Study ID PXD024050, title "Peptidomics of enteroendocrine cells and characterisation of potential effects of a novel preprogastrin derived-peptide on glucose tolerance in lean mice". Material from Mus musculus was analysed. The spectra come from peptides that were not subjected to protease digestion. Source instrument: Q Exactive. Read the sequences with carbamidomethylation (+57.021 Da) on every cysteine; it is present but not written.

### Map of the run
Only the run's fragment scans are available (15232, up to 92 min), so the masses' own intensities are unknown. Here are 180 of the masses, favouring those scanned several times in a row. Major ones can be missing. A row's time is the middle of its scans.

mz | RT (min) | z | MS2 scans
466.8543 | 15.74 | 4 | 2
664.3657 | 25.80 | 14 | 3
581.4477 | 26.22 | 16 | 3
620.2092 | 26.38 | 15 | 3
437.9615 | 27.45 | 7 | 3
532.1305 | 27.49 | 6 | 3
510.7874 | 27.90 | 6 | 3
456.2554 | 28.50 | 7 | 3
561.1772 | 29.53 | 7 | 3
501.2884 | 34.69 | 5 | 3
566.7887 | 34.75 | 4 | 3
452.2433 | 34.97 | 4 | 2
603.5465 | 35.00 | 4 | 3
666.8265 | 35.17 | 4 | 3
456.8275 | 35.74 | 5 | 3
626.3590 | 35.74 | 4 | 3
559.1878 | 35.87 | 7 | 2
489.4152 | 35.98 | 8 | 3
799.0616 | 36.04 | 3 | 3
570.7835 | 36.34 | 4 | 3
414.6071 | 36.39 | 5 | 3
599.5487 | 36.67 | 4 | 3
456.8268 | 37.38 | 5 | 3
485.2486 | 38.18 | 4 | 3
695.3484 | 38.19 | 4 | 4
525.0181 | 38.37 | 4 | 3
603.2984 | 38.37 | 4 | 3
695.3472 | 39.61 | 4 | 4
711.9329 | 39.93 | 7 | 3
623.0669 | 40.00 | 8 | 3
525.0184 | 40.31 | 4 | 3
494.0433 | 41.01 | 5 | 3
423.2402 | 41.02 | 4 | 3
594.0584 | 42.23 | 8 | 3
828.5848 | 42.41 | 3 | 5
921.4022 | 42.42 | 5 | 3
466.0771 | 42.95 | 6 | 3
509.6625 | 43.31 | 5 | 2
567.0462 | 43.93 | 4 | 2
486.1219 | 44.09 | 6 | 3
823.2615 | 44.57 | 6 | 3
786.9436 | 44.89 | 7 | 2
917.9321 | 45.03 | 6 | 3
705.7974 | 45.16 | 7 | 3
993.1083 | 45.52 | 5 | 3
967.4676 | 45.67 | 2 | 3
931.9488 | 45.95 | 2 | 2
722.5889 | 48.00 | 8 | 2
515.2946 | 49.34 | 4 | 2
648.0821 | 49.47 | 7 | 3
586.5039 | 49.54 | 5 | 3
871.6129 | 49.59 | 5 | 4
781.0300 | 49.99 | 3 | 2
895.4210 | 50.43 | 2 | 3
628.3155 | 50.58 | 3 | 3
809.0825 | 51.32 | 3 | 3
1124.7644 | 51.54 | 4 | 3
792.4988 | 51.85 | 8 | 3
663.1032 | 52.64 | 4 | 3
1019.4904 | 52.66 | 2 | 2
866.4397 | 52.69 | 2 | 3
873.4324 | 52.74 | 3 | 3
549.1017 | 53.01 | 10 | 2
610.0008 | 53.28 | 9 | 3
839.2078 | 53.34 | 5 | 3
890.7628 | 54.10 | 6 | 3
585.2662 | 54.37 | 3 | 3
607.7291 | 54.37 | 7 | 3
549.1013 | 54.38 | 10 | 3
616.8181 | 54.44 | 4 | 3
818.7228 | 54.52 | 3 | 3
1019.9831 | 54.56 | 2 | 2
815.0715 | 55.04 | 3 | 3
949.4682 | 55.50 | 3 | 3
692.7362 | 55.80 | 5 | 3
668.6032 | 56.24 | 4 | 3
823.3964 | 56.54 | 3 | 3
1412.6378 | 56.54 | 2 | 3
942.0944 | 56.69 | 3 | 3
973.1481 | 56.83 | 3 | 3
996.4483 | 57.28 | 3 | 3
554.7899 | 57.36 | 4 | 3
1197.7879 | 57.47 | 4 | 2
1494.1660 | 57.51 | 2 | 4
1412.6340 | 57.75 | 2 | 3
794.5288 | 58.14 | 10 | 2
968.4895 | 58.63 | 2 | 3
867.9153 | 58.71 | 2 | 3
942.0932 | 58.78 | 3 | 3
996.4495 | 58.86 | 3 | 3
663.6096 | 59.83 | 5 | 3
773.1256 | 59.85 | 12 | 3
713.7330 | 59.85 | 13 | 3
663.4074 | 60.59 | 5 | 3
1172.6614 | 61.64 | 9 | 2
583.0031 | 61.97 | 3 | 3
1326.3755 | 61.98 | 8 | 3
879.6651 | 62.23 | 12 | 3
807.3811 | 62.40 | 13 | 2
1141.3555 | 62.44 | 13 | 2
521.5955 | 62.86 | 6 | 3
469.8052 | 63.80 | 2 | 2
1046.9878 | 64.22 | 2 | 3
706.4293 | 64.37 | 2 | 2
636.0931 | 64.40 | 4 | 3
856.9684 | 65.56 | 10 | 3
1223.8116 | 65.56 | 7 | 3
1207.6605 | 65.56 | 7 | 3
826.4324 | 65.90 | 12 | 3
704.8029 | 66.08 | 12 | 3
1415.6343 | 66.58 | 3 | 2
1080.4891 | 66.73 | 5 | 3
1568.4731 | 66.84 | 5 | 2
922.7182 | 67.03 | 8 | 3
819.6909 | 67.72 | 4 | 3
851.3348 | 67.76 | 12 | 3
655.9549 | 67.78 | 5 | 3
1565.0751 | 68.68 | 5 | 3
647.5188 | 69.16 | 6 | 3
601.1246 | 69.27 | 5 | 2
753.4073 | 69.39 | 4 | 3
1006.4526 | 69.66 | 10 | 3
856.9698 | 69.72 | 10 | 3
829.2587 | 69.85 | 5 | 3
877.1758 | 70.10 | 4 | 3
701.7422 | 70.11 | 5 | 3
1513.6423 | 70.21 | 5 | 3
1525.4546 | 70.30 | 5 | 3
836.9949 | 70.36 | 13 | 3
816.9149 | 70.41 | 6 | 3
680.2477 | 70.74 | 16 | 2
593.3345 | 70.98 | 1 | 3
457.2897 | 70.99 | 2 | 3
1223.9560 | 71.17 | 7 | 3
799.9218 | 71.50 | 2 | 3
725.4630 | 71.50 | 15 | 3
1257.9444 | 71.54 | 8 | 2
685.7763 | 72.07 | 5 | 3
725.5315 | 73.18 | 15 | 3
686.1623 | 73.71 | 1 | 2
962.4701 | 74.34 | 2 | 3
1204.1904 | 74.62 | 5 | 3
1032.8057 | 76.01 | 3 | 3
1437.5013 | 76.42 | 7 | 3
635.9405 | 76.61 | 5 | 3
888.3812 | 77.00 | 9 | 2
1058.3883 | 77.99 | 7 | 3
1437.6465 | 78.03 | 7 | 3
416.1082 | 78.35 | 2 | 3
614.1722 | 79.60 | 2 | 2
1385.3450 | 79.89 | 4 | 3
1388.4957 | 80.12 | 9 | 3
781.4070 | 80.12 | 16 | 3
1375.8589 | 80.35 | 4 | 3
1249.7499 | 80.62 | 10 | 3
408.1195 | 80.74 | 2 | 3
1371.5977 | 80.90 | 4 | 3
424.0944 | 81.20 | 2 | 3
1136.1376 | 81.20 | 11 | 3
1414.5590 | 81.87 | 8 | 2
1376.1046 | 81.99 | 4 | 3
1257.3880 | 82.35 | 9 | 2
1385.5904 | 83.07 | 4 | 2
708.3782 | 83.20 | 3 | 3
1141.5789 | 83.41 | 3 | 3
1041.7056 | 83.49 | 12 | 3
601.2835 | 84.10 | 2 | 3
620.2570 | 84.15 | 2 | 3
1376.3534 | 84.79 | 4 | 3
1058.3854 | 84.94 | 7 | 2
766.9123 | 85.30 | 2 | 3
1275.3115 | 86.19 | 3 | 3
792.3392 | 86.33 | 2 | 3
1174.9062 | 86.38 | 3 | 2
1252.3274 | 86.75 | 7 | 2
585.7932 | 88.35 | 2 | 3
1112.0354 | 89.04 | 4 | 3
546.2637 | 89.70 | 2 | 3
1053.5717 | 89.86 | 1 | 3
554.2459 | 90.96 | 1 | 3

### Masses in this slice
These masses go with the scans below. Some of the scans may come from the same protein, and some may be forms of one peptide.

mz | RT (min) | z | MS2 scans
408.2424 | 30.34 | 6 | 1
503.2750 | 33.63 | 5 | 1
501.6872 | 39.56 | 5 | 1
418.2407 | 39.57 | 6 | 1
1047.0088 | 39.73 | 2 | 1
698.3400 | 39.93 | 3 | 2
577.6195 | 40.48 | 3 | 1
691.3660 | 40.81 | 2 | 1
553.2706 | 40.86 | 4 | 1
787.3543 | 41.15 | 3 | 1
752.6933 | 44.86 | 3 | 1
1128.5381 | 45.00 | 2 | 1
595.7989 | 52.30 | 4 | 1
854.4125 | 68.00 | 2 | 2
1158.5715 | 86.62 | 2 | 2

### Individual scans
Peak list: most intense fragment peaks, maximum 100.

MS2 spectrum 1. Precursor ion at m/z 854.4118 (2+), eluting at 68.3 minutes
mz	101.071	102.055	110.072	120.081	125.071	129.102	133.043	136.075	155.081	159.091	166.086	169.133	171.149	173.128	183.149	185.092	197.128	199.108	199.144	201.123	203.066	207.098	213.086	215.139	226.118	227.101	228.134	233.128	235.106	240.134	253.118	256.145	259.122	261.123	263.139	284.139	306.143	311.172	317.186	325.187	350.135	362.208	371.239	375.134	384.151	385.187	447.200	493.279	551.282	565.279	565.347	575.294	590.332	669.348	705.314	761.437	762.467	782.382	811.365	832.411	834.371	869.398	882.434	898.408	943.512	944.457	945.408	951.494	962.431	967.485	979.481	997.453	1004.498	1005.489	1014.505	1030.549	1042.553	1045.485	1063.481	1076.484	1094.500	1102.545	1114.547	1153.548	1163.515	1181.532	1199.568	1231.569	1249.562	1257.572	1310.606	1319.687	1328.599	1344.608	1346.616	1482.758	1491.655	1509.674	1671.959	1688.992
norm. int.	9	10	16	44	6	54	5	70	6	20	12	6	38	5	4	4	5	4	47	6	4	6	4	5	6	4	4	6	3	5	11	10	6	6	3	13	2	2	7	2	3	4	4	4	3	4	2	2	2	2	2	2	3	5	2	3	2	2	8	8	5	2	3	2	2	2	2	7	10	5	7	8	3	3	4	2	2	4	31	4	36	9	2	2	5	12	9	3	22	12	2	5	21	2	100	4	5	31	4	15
Peak identities:
y1 +F: 166.09
y2 +S: 253.12
y6: 834.37
y7 +Q: 962.43
y8 +T: 1063.48
y9 +W: 1249.56
y10 +P: 1346.62
y11 +Y: 1509.67
b2 +VV: 199.14
b3 +Y: 362.21
b8: 1030.55
y2-H2O: 235.11
y3-H2O: 350.14
y7-NH3: 945.41
y10-H2O: 1328.60
y11-H2O: 1491.66
a2: 171.15
internal-DS: 203.07
internal-YP-CO: 233.13
internal-PW-CO: 256.15
internal-YP: 261.12
internal-VY: 263.14
internal-PW: 284.14
internal-PWT: 385.19
internal-YPW: 447.20
internal-PWTQR: 669.35
internal-PWTQRY: 832.41
imm Q: 101.07
imm F: 120.08
imm Y: 136.08
imm W: 159.09
Sequence: VVYPWTQRYFDSF 99%
From: Beta-globin (Hbb-bs, A8DUK4) (or a close relative)

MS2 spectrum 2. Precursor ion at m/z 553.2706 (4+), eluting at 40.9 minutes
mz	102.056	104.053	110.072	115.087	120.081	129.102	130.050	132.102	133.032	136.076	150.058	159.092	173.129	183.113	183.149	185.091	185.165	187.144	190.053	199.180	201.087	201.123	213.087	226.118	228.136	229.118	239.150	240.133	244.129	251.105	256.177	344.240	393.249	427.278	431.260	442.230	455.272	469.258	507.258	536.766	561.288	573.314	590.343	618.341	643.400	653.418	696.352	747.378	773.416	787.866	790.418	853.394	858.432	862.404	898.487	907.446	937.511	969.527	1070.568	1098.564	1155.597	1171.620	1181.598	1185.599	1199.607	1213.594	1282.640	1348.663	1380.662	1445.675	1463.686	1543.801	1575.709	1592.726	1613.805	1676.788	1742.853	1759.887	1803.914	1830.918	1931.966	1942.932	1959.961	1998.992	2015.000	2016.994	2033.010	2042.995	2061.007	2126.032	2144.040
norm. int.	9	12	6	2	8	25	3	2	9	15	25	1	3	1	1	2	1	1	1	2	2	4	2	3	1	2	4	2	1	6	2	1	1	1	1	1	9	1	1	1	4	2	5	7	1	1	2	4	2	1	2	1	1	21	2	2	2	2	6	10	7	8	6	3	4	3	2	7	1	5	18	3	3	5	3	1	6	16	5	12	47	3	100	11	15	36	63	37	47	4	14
Peak identities:
y1 +M: 150.06
y2 +T: 251.11
y12: 1348.66
y13 +D: 1463.69
y14 +E: 1592.73
b2 +VR: 256.18
b4 +AQ: 455.27
b4^2: 228.14
b5 +Y: 618.34
b6 +E: 747.38
b7 +D: 862.40
b15: 1759.89
b16 +A: 1830.92
b17 +E: 1959.96
b18 +T: 2061.01
y13-H2O: 1445.68
y14-NH3: 1575.71
y14-H2O^2: 787.87
b2-NH3: 239.15
b2-NH3^2: 120.08
b14-NH3: 1613.81
b15-NH3: 1742.85
b16-NH3^2: 907.45
b17-NH3: 1942.93
b18-H2O: 2043.00
a4: 427.28
a5: 590.34
a17: 1931.97
a18: 2033.01
internal-AE: 201.09
internal-DI-CO: 201.12
internal-DI: 229.12
imm E: 102.06
imm M: 104.05
imm Y: 136.08
Sequence: VRAQYEDIANRSRAEAETM 99%
From: Keratin, type II cytoskeletal 8 (Krt8, P11679) (or a close relative)

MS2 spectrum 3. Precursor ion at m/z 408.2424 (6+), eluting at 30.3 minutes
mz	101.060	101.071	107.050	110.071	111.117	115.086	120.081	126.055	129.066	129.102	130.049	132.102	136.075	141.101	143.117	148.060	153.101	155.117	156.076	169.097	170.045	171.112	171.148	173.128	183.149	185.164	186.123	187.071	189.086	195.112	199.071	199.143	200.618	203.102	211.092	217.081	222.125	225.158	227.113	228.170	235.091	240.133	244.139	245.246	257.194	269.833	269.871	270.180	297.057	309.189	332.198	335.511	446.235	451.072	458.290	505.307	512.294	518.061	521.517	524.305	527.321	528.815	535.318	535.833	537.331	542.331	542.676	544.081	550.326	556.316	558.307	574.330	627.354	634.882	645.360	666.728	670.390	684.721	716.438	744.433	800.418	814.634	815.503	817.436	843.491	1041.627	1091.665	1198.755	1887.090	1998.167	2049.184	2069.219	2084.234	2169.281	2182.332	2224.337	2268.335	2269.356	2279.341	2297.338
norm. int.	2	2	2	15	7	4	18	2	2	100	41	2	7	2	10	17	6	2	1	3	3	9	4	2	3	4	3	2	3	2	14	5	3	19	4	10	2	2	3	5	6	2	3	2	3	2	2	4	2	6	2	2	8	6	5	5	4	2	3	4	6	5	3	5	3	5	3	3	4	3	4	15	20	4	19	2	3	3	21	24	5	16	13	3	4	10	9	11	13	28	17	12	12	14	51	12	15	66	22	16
Peak identities:
y1 +E: 148.06
y2 +S: 235.09
y9^3: 335.51
b2 +SR: 244.14
b4 +TT: 446.24
b5 +K: 574.33
b6 +A: 645.36
b7 +V: 744.43
b8 +V: 843.49
b10^2 +VK: 535.83
b11 +K: 1198.76
b18: 1998.17
b18^3: 666.73
b21 +LVS: 2297.34
y1-H2O: 130.05
y2-H2O: 217.08
y5-NH3: 558.31
y19-H2O^2: 1041.63
b2-NH3: 227.11
b5-H2O: 556.32
b6-H2O: 627.35
b10-NH3^2: 527.32
b21-H2O: 2279.34
a7: 716.44
a8: 815.50
a21: 2269.36
internal-AVV: 270.18
Sequence: SRTTKAVVVKKIETRDGKLVSE 99%
From: Keratin, type II cytoskeletal 8 (Krt8, P11679) (or a close relative)

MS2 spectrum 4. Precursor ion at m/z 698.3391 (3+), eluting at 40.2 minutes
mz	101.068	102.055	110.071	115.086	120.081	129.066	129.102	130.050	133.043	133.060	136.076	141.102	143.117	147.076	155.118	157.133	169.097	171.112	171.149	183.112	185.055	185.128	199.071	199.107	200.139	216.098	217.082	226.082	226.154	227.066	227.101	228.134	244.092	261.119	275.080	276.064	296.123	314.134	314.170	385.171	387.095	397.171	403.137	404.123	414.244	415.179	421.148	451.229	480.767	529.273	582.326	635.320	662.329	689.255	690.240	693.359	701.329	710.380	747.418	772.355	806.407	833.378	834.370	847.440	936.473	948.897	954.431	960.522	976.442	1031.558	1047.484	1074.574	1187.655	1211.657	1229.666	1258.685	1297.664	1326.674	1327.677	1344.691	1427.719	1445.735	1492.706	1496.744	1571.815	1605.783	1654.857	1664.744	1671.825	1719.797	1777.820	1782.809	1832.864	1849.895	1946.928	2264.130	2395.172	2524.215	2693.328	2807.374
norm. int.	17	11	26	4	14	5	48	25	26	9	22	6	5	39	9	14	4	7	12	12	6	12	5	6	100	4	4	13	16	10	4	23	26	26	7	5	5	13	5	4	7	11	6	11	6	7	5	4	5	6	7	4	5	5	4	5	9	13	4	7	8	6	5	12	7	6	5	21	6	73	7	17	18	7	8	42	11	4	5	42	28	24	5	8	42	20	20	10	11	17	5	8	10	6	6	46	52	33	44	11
Peak identities:
y1 +Q: 147.08
y2 +N: 261.12
y3 +C: 421.15
b2 +NI: 228.13
b5 +PKE: 582.33
b9: 1074.57
b10 +L: 1187.66
b11 +A: 1258.69
b14 +PTD: 1571.82
b17 +TCN: 1946.93
y1-H2O: 129.07
y1-NH3: 130.05
y2-NH3: 244.09
y3-H2O: 403.14
y3-NH3: 404.12
b9-NH3^2: 529.27
b15-H2O: 1654.86
a2: 200.14
internal-PTD-H2O: 296.12
internal-PTD: 314.13
internal-APTD: 385.17
internal-PTDT: 415.18
internal-PTDTCN: 689.26
internal-PKENIQ: 710.38
imm E: 102.06
imm H: 110.07
imm C(cam): 133.04
Sequence: NIPKENIQHLAPTDTCNQ 99%
From: RIKEN cDNA 5430402E10 gene (5430402E10Rik, Q9D3N5)

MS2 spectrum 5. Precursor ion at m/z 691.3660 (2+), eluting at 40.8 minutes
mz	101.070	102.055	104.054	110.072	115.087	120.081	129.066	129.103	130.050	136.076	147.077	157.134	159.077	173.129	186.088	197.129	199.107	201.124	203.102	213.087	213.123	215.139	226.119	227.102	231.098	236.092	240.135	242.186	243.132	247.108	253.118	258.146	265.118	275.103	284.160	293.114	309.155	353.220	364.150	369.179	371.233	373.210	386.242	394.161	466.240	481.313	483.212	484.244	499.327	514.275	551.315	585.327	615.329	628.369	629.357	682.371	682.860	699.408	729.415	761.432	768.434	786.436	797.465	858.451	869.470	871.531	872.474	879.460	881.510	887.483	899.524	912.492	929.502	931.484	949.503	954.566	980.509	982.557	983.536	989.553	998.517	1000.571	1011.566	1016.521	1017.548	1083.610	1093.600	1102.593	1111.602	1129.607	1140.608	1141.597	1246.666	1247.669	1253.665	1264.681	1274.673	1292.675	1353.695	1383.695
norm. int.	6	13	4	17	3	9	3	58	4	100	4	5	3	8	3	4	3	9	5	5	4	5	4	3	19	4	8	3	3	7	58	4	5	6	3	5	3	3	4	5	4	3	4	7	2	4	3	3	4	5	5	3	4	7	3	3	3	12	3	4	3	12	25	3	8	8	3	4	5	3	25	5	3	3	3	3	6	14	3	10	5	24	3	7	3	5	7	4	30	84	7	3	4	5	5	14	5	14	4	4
Peak identities:
y2 +YA: 253.12
y4 +TE: 483.21
b2 +KE: 258.15
b3 +K: 386.24
b4 +L: 499.33
b5 +E: 628.37
b6 +A: 699.41
b7 +S: 786.44
b8 +I: 899.52
b9 +T: 1000.57
b10 +E: 1129.61
b11 +Y: 1292.68
y3-H2O: 364.15
b2-H2O: 240.14
b4-H2O: 481.31
b7-H2O: 768.43
b8-H2O: 881.51
b9-H2O: 982.56
b9-NH3: 983.54
b10-H2O: 1111.60
b11-H2O: 1274.67
a8: 871.53
a11: 1264.68
parent-H2O^2: 682.37
parent-NH3^2: 682.86
internal-AS: 159.08
internal-SI-CO: 173.13
internal-IT-H2O: 197.13
internal-SI: 201.12
internal-TE-CO: 203.10
internal-TE-H2O: 213.09
internal-IT: 215.14
internal-TE: 231.10
internal-KL: 242.19
internal-EY-CO: 265.12
internal-EY-H2O: 275.10
internal-EY: 293.11
internal-EKL-H2O: 353.22
internal-EKL: 371.23
internal-ASIT: 373.21
internal-TEY: 394.16
imm E: 102.06
imm Y: 136.08
Sequence: KEKLEASITEYA 99%
From: Thioredoxin (Txn, P10639)

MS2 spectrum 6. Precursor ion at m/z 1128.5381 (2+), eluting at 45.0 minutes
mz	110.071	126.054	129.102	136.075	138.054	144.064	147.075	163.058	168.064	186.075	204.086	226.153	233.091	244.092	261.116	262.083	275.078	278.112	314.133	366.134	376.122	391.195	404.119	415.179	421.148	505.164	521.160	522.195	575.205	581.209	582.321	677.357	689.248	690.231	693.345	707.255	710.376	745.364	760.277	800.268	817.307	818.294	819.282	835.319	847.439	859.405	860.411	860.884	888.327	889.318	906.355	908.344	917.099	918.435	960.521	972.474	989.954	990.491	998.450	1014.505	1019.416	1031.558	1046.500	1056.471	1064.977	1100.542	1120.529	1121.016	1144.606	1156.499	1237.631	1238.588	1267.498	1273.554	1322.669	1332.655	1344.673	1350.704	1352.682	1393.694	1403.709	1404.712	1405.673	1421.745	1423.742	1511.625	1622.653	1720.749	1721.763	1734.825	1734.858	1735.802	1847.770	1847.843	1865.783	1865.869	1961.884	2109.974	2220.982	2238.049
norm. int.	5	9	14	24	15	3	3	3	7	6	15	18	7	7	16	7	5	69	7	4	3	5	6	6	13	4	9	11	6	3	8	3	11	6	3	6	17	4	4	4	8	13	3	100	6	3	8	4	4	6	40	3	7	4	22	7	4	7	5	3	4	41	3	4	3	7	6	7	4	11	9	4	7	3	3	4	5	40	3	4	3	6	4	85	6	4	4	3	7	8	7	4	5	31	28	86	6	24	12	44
Compared with scan 4, this peptide measures about 163.07 Da heavier. The peaks in common include that scan's y1, y2 and y3. Shifted by that mass: scan 4's b2 to 391.20 (b3 here), b9 to 1237.63 (b10 here), b10 to 1350.70 (b11 here), b11 to 1421.75 (b12 here), b14 to 1734.86 (b15 here).
Peak identities:
y1 +Q: 147.08
y2 +N: 261.12
y3 +C: 421.15
y4 +T: 522.20
y7 +PTD: 835.32
y8 +A: 906.36
y10 +HL: 1156.50
y16: 1865.87
b2 +YN: 278.11
b3 +I: 391.20
b10: 1237.63
b11 +L: 1350.70
b12 +A: 1421.75
b15 +PTD: 1734.86
b18 +TCN: 2109.97
y2-NH3: 244.09
y3-NH3: 404.12
y4-NH3: 505.16
y7-H2O: 817.31
y7-NH3: 818.29
y8-NH3: 889.32
y16-H2O: 1847.84
b12-NH3: 1404.71
b17-NH3^2: 989.95
b18-H2O^2: 1046.50
internal-PK: 226.15
internal-TC: 262.08
internal-CN: 275.08
internal-PTD: 314.13
internal-PTDT: 415.18
internal-PTDTC: 575.21
internal-PKENI: 582.32
internal-PTDTCN: 689.25
internal-PKENIQ: 710.38
imm H: 110.07
imm Y: 136.08
Sequence: YNIPKENIQHLAPTDTCNQ 99%
From: RIKEN cDNA 5430402E10 gene (5430402E10Rik, Q9D3N5)

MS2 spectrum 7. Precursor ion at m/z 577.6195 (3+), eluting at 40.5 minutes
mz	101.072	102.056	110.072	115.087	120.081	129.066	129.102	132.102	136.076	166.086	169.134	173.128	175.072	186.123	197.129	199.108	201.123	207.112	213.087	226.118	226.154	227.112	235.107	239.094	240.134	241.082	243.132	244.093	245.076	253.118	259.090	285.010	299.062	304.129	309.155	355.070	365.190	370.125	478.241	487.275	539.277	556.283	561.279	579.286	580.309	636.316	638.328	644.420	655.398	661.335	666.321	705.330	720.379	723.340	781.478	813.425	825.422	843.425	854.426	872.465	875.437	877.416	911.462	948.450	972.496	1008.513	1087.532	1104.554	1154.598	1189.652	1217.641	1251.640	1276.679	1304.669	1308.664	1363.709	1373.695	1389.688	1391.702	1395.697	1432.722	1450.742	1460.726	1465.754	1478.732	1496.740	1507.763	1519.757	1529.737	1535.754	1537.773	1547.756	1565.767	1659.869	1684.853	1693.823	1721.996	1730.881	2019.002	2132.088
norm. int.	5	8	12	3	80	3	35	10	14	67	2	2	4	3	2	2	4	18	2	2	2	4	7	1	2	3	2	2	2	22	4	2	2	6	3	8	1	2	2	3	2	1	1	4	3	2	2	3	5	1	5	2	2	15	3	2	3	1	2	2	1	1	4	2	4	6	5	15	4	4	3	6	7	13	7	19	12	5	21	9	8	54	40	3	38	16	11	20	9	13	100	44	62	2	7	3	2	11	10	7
Peak identities:
y1 +F: 166.09
y2 +S: 253.12
y9: 911.46
y10 +P: 1008.51
b4: 478.24
b5 +T: 579.29
b6 +S: 666.32
b7 +G: 723.34
b9 +PG: 877.42
b10 +A: 948.45
b11 +R: 1104.55
b12 +I: 1217.64
b13 +S: 1304.67
b14 +S: 1391.70
b15 +S: 1478.73
b16 +S: 1565.77
y2-H2O: 235.11
b2-NH3: 227.11
b5-H2O: 561.28
b7-H2O: 705.33
b11-NH3: 1087.53
b14-H2O: 1373.70
b15-H2O: 1460.73
b16-H2O: 1547.76
a6: 638.33
a13: 1276.68
a14: 1363.71
a15: 1450.74
a16: 1537.77
internal-GA-CO: 101.07
internal-GA: 129.07
internal-IS-CO: 173.13
internal-SS: 175.07
internal-IS: 201.12
internal-PGA: 226.12
imm F: 120.08
Sequence: SRSFTSGPGARISSSSF 99%
From: Keratin, type II cytoskeletal 8 (Krt8, P11679) (or a close relative)

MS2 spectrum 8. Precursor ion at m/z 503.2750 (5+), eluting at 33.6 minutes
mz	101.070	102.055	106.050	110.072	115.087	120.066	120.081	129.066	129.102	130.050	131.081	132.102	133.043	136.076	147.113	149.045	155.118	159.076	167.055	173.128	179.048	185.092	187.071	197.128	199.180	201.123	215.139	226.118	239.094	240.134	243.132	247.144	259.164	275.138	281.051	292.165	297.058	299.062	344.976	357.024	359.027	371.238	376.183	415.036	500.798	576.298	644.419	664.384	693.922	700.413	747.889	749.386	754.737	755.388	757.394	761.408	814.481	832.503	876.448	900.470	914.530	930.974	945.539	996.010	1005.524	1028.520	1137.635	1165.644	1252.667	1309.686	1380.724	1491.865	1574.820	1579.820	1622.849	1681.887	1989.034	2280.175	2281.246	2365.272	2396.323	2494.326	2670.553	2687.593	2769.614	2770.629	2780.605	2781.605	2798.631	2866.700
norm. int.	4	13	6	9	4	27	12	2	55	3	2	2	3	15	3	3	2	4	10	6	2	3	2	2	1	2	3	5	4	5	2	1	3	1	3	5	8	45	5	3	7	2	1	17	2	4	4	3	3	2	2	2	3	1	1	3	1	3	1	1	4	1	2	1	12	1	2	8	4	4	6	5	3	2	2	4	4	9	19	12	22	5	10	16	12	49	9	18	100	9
Peak identities:
y1 +T: 120.07
b2 +YK: 292.17
b7: 832.50
b10 +GEF: 1165.64
b11 +S: 1252.67
b12 +G: 1309.69
b13 +A: 1380.72
b14^2 +N: 747.89
b15 +K: 1622.85
b16^2 +E: 876.45
b21: 2280.18
y1-H2O: 102.06
y2-H2O: 215.14
b2-NH3: 275.14
b7-H2O: 814.48
a10: 1137.64
imm Q: 101.07
imm F: 120.08
imm Y: 136.08
Sequence: YKKGQKVGEFSGANKEKLEASIT 99%
From: Thioredoxin (Txn, P10639)

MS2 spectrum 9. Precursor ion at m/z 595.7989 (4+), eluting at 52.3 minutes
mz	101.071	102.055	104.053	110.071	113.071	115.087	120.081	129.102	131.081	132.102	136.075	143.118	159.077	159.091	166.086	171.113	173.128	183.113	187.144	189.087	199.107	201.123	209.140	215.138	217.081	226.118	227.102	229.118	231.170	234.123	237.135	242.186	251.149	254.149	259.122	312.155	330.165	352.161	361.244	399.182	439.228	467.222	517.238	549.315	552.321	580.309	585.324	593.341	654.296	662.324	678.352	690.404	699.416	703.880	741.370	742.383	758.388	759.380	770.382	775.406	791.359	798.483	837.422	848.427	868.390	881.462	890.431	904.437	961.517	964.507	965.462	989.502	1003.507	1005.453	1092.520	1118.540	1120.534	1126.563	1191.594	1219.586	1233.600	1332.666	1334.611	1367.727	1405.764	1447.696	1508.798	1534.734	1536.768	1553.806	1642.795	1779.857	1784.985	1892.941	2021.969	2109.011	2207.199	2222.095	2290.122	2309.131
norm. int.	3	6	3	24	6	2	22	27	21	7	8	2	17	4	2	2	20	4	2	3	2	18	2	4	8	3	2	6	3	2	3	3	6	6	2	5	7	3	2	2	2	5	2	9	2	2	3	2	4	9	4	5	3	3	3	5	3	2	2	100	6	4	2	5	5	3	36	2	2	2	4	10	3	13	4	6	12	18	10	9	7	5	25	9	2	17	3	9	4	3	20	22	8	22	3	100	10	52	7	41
Peak identities:
y1 +L: 132.10
y4 +NFR: 549.32
y5 +E: 678.35
y6 +P: 775.41
y7 +D: 890.43
y8 +V: 989.50
y9 +H: 1126.56
y11 +KL: 1367.73
y13 +CD: 1642.80
y14 +H: 1779.86
y15 +L: 1892.94
y16 +E: 2021.97
y17 +S: 2109.01
y18 +L: 2222.10
y18^3: 741.37
y19 +S: 2309.13
y19^3: 770.38
b2 +AS: 159.08
y6-NH3: 758.39
b3-H2O: 254.15
a2: 131.08
internal-SL-CO: 173.13
internal-SL-H2O: 183.11
internal-SE-CO: 189.09
internal-PE-CO: 199.11
internal-SL: 201.12
internal-HV-CO: 209.14
internal-SE: 217.08
internal-PE: 227.10
internal-HV: 237.14
internal-KL: 242.19
internal-LH: 251.15
internal-VDP: 312.16
internal-LSE: 330.17
internal-HVD: 352.16
internal-SELH: 467.22
imm E: 102.06
imm H: 110.07
imm F: 120.08
Sequence: ASLSELHCDKLHVDPENFRL 99%
From: Beta-globin (Hbb-bs, A8DUK4) (or a close relative)

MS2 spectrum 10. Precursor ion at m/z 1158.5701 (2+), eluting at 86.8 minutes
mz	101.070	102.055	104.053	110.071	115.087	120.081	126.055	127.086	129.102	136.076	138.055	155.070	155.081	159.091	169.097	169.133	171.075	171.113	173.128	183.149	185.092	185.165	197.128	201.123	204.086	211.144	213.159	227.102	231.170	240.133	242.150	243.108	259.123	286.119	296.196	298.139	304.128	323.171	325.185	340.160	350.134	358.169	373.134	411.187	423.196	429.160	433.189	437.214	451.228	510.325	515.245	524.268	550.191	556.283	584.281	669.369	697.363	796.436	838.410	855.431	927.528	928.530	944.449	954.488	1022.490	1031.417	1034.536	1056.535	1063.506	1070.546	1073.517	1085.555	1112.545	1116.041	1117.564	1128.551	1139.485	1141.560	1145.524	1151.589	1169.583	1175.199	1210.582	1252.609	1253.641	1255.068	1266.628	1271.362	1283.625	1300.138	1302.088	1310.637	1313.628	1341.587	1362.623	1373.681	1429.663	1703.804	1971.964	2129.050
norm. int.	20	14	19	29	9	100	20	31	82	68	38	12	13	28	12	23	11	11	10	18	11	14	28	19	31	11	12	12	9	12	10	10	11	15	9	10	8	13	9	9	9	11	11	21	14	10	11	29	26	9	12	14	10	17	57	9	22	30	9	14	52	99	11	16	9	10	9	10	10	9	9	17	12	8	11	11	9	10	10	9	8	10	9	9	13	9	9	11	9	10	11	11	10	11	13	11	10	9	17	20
Peak identities: none
Sequence: no reliable match

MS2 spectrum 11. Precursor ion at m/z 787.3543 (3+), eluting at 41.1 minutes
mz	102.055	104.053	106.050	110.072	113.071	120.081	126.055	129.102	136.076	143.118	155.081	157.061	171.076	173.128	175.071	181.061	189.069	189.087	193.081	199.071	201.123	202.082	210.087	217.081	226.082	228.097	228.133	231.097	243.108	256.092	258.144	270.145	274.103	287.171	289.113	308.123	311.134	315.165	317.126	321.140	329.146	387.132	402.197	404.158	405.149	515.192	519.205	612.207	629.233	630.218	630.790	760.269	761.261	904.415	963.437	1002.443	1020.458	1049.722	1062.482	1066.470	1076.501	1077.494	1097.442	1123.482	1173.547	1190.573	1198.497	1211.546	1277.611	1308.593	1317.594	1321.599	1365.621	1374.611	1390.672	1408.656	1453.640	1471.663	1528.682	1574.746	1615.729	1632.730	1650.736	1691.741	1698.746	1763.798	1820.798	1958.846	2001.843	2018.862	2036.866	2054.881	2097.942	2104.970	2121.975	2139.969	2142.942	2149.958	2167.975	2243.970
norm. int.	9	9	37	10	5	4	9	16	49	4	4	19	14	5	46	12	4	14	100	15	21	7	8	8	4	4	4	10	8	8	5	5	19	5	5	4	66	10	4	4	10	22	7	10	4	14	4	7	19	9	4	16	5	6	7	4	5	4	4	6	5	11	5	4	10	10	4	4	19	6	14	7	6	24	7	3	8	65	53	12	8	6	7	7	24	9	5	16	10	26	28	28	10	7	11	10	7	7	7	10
Peak identities:
y1 +S: 106.05
y2 +S: 193.08
b2 +ES: 217.08
b3 +G: 274.10
b4 +M: 405.15
b20: 2054.88
b21 +L: 2167.98
y2-H2O: 175.07
y5-H2O: 402.20
y14-NH3: 1365.62
b2-H2O: 199.07
b3-H2O: 256.09
b4-H2O: 387.13
b5-H2O: 515.19
b6-H2O: 629.23
b6-NH3: 630.22
b7-H2O: 760.27
b7-NH3: 761.26
b10-H2O: 1097.44
b11-H2O: 1198.50
b14-H2O: 1528.68
b15-H2O: 1615.73
b20-H2O: 2036.87
b21-H2O: 2149.96
a1: 102.06
a2: 189.09
a21: 2139.97
internal-SI-CO: 173.13
internal-GM: 189.07
internal-SI: 201.12
internal-SGG: 202.08
internal-GGL: 228.13
internal-QN: 243.11
internal-GLS: 258.14
internal-SGY: 308.12
internal-SGGL: 315.17
internal-GMQ: 317.13
internal-SGMQ: 404.16
imm M: 104.05
imm H: 110.07
imm Y: 136.08
Sequence: ESGMQNMSIHTKTTSGYSGGLSS 90%
From: Keratin, type II cytoskeletal 8 (Krt8, P11679) (or a close relative)

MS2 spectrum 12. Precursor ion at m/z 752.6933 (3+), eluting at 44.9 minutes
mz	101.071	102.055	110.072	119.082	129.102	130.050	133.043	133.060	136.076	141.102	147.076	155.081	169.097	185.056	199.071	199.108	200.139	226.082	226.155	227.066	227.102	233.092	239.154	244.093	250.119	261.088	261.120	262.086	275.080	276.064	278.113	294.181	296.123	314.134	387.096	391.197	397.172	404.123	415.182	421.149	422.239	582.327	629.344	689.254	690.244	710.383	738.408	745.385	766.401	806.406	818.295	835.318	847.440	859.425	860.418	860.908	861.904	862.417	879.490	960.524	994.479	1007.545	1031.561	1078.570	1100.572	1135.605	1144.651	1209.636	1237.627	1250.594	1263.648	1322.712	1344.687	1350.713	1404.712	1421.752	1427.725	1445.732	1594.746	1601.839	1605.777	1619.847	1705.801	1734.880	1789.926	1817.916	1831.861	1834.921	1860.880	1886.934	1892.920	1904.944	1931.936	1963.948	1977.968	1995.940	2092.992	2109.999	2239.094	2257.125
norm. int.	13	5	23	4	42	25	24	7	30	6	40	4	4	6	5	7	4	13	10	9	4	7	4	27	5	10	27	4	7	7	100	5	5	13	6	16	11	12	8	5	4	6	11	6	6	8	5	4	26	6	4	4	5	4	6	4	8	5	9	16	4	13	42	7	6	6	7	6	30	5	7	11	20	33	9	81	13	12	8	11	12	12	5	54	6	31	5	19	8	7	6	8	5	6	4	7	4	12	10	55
Same neutral mass as scan 6, in a different charge state and at about the same time. The peaks in common include that scan's b11, b12, b15, b18, y1, y2, y3 and y7.
Peak identities:
y1 +Q: 147.08
y2 +N: 261.12
y3 +C: 421.15
y7: 835.32
y18: 2092.99
b2 +YN: 278.11
b3 +I: 391.20
b6 +PKE: 745.39
b7 +N: 859.43
b9 +IQ: 1100.57
b10 +H: 1237.63
b11 +L: 1350.71
b12 +A: 1421.75
b14 +PT: 1619.85
b15 +D: 1734.88
b17 +TC: 1995.94
b18 +N: 2110.00
y1-NH3: 130.05
y2-NH3: 244.09
y3-NH3: 404.12
y7-NH3: 818.30
b2-NH3: 261.09
b12-NH3: 1404.71
b14-H2O: 1601.84
b16-H2O: 1817.92
a2: 250.12
a10: 1209.64
a11: 1322.71
internal-AP-CO: 141.10
internal-AP: 169.10
internal-PT: 199.11
internal-PK: 226.16
internal-TC: 262.09
internal-CN: 275.08
internal-PTD-H2O: 296.12
internal-PTD: 314.13
internal-PTDT: 415.18
internal-PKENI: 582.33
internal-PTDTCN: 689.25
internal-PKENIQ: 710.38
imm Q: 101.07
imm E: 102.06
imm H: 110.07
imm C(cam): 133.04
imm Y: 136.08
Sequence: YNIPKENIQHLAPTDTCNQ 99%
From: RIKEN cDNA 5430402E10 gene (5430402E10Rik, Q9D3N5)

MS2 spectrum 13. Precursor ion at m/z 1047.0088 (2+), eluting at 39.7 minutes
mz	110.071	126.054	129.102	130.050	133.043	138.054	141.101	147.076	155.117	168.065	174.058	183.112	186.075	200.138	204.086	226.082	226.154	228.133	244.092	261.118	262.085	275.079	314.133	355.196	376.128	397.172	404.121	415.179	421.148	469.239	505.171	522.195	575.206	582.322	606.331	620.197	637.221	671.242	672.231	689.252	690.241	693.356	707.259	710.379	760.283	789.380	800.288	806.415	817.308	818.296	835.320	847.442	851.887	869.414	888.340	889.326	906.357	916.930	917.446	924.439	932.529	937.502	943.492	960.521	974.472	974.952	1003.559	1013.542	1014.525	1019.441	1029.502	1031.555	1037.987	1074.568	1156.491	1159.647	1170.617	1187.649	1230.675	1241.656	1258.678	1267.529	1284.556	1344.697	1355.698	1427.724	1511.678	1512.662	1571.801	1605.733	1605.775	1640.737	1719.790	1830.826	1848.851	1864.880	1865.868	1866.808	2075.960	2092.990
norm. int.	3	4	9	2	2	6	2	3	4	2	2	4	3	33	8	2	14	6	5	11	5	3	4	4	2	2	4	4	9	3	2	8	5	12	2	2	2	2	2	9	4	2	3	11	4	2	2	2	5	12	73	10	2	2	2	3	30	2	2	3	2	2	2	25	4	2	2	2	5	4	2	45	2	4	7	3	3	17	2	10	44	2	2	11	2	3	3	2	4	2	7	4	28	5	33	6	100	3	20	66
The same neutral mass as scan 4, in a different charge state and at about the same time. Recurring here: that scan's b5, b9, b10, b11, b14, y1, y2 and y3.
Peak identities:
y1 +Q: 147.08
y2 +N: 261.12
y3 +C: 421.15
y4 +T: 522.20
y5 +D: 637.22
y7 +PT: 835.32
y8 +A: 906.36
y9 +L: 1019.44
y10 +H: 1156.49
y11 +Q: 1284.56
y13 +NI: 1511.68
y14 +E: 1640.74
y16 +PK: 1865.87
b2 +NI: 228.13
b5 +PKE: 582.32
b8 +NIQ: 937.50
b9 +H: 1074.57
b10 +L: 1187.65
b11 +A: 1258.68
b14 +PTD: 1571.80
y1-NH3: 130.05
y2-NH3: 244.09
y3-NH3: 404.12
y4-NH3: 505.17
y5-NH3: 620.20
y7-H2O: 817.31
y7-NH3: 818.30
y8-H2O: 888.34
y8-NH3: 889.33
y11-NH3: 1267.53
y16-NH3: 1848.85
y16-H2O^2: 924.44
b10-NH3: 1170.62
b11-NH3: 1241.66
a2: 200.14
a10: 1159.65
parent-H2O^2: 1037.99
parent: 2092.99
internal-PK: 226.15
internal-TC: 262.09
internal-CN: 275.08
internal-PTD: 314.13
internal-PKE: 355.20
internal-TCN: 376.13
internal-PTDT: 415.18
internal-PKEN: 469.24
internal-PTDTC: 575.21
internal-PTDTCN: 689.25
internal-PKENIQ: 710.38
imm H: 110.07
imm C(cam): 133.04
Sequence: NIPKENIQHLAPTDTCNQ 99%
From: RIKEN cDNA 5430402E10 gene (5430402E10Rik, Q9D3N5)

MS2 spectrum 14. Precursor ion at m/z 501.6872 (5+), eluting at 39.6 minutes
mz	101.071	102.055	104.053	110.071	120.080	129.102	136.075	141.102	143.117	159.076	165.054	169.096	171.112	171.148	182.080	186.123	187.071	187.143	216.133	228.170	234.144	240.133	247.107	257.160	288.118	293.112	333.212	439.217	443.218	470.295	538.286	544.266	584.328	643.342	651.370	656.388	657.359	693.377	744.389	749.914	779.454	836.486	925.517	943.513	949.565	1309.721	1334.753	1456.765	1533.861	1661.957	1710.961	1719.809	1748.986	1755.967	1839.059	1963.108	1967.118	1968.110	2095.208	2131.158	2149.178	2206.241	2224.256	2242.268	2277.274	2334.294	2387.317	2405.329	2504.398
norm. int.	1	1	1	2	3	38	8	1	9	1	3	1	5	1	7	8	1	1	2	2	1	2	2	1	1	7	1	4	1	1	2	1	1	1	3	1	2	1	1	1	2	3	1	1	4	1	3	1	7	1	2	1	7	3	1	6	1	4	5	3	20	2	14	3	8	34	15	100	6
Peak identities:
y1 +Y: 182.08
y3 +KE: 439.22
y4 +V: 538.29
y5 +L: 651.37
y7 +GK: 836.49
y8 +L: 949.57
y11 +KQE: 1334.75
y13 +AQ: 1533.86
y14 +K: 1661.96
y15 +S: 1748.99
y17 +TL: 1963.11
y19 +GE: 2149.18
y20 +K: 2277.27
y21 +G: 2334.29
y22 +A: 2405.33
b2 +VA: 171.11
b7: 643.34
b19: 1967.12
y2-H2O: 293.11
y19-H2O: 2131.16
y22-H2O: 2387.32
a2: 143.12
parent: 2504.40
internal-GE-CO: 159.08
internal-GK: 186.12
internal-GE: 187.07
internal-SK: 216.13
internal-VK: 228.17
internal-QK: 257.16
internal-GET: 288.12
internal-LVKE: 470.30
imm Q: 101.07
imm E: 102.06
imm Y: 136.08
Sequence: VAGKGETLSKAQKQELGKLVKEY 99%
From: RIKEN cDNA 5430402E10 gene (5430402E10Rik, Q9D3N5)

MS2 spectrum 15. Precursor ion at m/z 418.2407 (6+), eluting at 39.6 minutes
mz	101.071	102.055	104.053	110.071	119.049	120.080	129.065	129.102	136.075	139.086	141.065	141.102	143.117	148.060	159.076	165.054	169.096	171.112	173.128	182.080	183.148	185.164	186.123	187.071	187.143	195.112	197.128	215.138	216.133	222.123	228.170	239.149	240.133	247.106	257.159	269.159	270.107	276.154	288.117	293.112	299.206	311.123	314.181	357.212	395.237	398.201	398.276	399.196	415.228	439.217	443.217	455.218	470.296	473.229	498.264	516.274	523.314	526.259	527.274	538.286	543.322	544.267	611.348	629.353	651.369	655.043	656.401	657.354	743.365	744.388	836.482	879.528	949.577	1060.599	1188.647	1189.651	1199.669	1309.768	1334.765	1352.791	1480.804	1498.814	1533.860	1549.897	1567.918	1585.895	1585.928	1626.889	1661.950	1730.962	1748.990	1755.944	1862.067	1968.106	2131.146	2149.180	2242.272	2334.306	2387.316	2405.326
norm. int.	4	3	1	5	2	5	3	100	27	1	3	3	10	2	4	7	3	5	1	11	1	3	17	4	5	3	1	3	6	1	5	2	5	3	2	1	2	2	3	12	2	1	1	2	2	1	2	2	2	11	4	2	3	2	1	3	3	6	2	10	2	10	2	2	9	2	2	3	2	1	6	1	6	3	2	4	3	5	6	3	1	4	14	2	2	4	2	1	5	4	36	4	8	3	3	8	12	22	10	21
The same neutral mass as scan 14, in a different charge state and at about the same time. Shared peaks include that scan's y8, y11, y13, y14, y15, y19, y21 and y22.
Peak identities:
y1 +Y: 182.08
y2 +E: 311.12
y3 +K: 439.22
y4 +V: 538.29
y5 +L: 651.37
y7 +GK: 836.48
y8 +L: 949.58
y11 +KQE: 1334.77
y13 +AQ: 1533.86
y14 +K: 1661.95
y15 +S: 1748.99
y16 +L: 1862.07
y17^3 +T: 655.04
y19 +GE: 2149.18
y21 +GK: 2334.31
y22 +A: 2405.33
b2 +VA: 171.11
y2-H2O: 293.11
y9-H2O: 1060.60
y10-NH3: 1189.65
y15-H2O: 1730.96
y22-H2O: 2387.32
b5-H2O: 395.24
a2: 143.12
internal-AG: 129.07
internal-GE-CO: 159.08
internal-GK: 186.12
internal-GE: 187.07
internal-TL-CO: 187.14
internal-TL-H2O: 197.13
internal-TL: 215.14
internal-SK: 216.13
internal-VK: 228.17
internal-QK: 257.16
internal-GET-H2O: 270.11
internal-GET: 288.12
internal-LGK: 299.21
internal-AGKG: 314.18
internal-VKE: 357.21
internal-GKLV: 398.28
internal-SKAQ: 415.23
internal-LVKE: 470.30
imm Q: 101.07
imm E: 102.06
imm Y: 136.08
Sequence: VAGKGETLSKAQKQELGKLVKEY 99%
From: RIKEN cDNA 5430402E10 gene (5430402E10Rik, Q9D3N5)

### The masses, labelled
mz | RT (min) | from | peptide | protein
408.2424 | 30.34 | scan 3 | SRTTKAVVVKKIETRDGKLVSE | Krt8 (or a close relative)
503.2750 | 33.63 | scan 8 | YKKGQKVGEFSGANKEKLEASIT | Txn
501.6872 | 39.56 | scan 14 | VAGKGETLSKAQKQELGKLVKEY | RIKEN cDNA 5430402E10 gene (Q9D3N5)
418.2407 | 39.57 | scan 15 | VAGKGETLSKAQKQELGKLVKEY | RIKEN cDNA 5430402E10 gene (Q9D3N5)
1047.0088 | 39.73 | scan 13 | NIPKENIQHLAPTDTCNQ | RIKEN cDNA 5430402E10 gene (Q9D3N5)
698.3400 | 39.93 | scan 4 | NIPKENIQHLAPTDTCNQ | RIKEN cDNA 5430402E10 gene (Q9D3N5)
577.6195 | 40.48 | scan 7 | SRSFTSGPGARISSSSF | Krt8 (or a close relative)
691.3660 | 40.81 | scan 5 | KEKLEASITEYA | Txn
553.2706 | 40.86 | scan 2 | VRAQYEDIANRSRAEAETM | Krt8 (or a close relative)
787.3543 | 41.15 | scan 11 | ESGMQNMSIHTKTTSGYSGGLSS | Krt8 (or a close relative)
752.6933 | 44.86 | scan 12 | YNIPKENIQHLAPTDTCNQ | RIKEN cDNA 5430402E10 gene (Q9D3N5)
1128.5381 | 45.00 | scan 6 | YNIPKENIQHLAPTDTCNQ | RIKEN cDNA 5430402E10 gene (Q9D3N5)
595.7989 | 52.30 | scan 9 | ASLSELHCDKLHVDPENFRL | Hbb-bs (or a close relative)
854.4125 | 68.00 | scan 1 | VVYPWTQRYFDSF | Hbb-bs (or a close relative)
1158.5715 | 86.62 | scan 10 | not assigned | -

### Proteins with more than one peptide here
- Scans 1 and 9: 2 peptides of Beta-globin (Hbb-bs, A8DUK4). These scans cover residues 34-46 and 87-106 of its 147 residues. Each could also come from a close relative.
- Scans 2, 3, 7 and 11: 4 peptides of Keratin, type II cytoskeletal 8 (Krt8, P11679). These scans cover residues 22-38, 269-287, 409-431 and 462-483 of its 490 residues.
- Scans 4, 6, 12, 13, 14 and 15: 3 peptides of RIKEN cDNA 5430402E10 gene (5430402E10Rik, Q9D3N5). These scans cover residues 133-173 of its 173 residues.
- Scans 5 and 8: 2 peptides of Thioredoxin (Txn, P10639). These scans cover residues 80-105 of its 105 residues.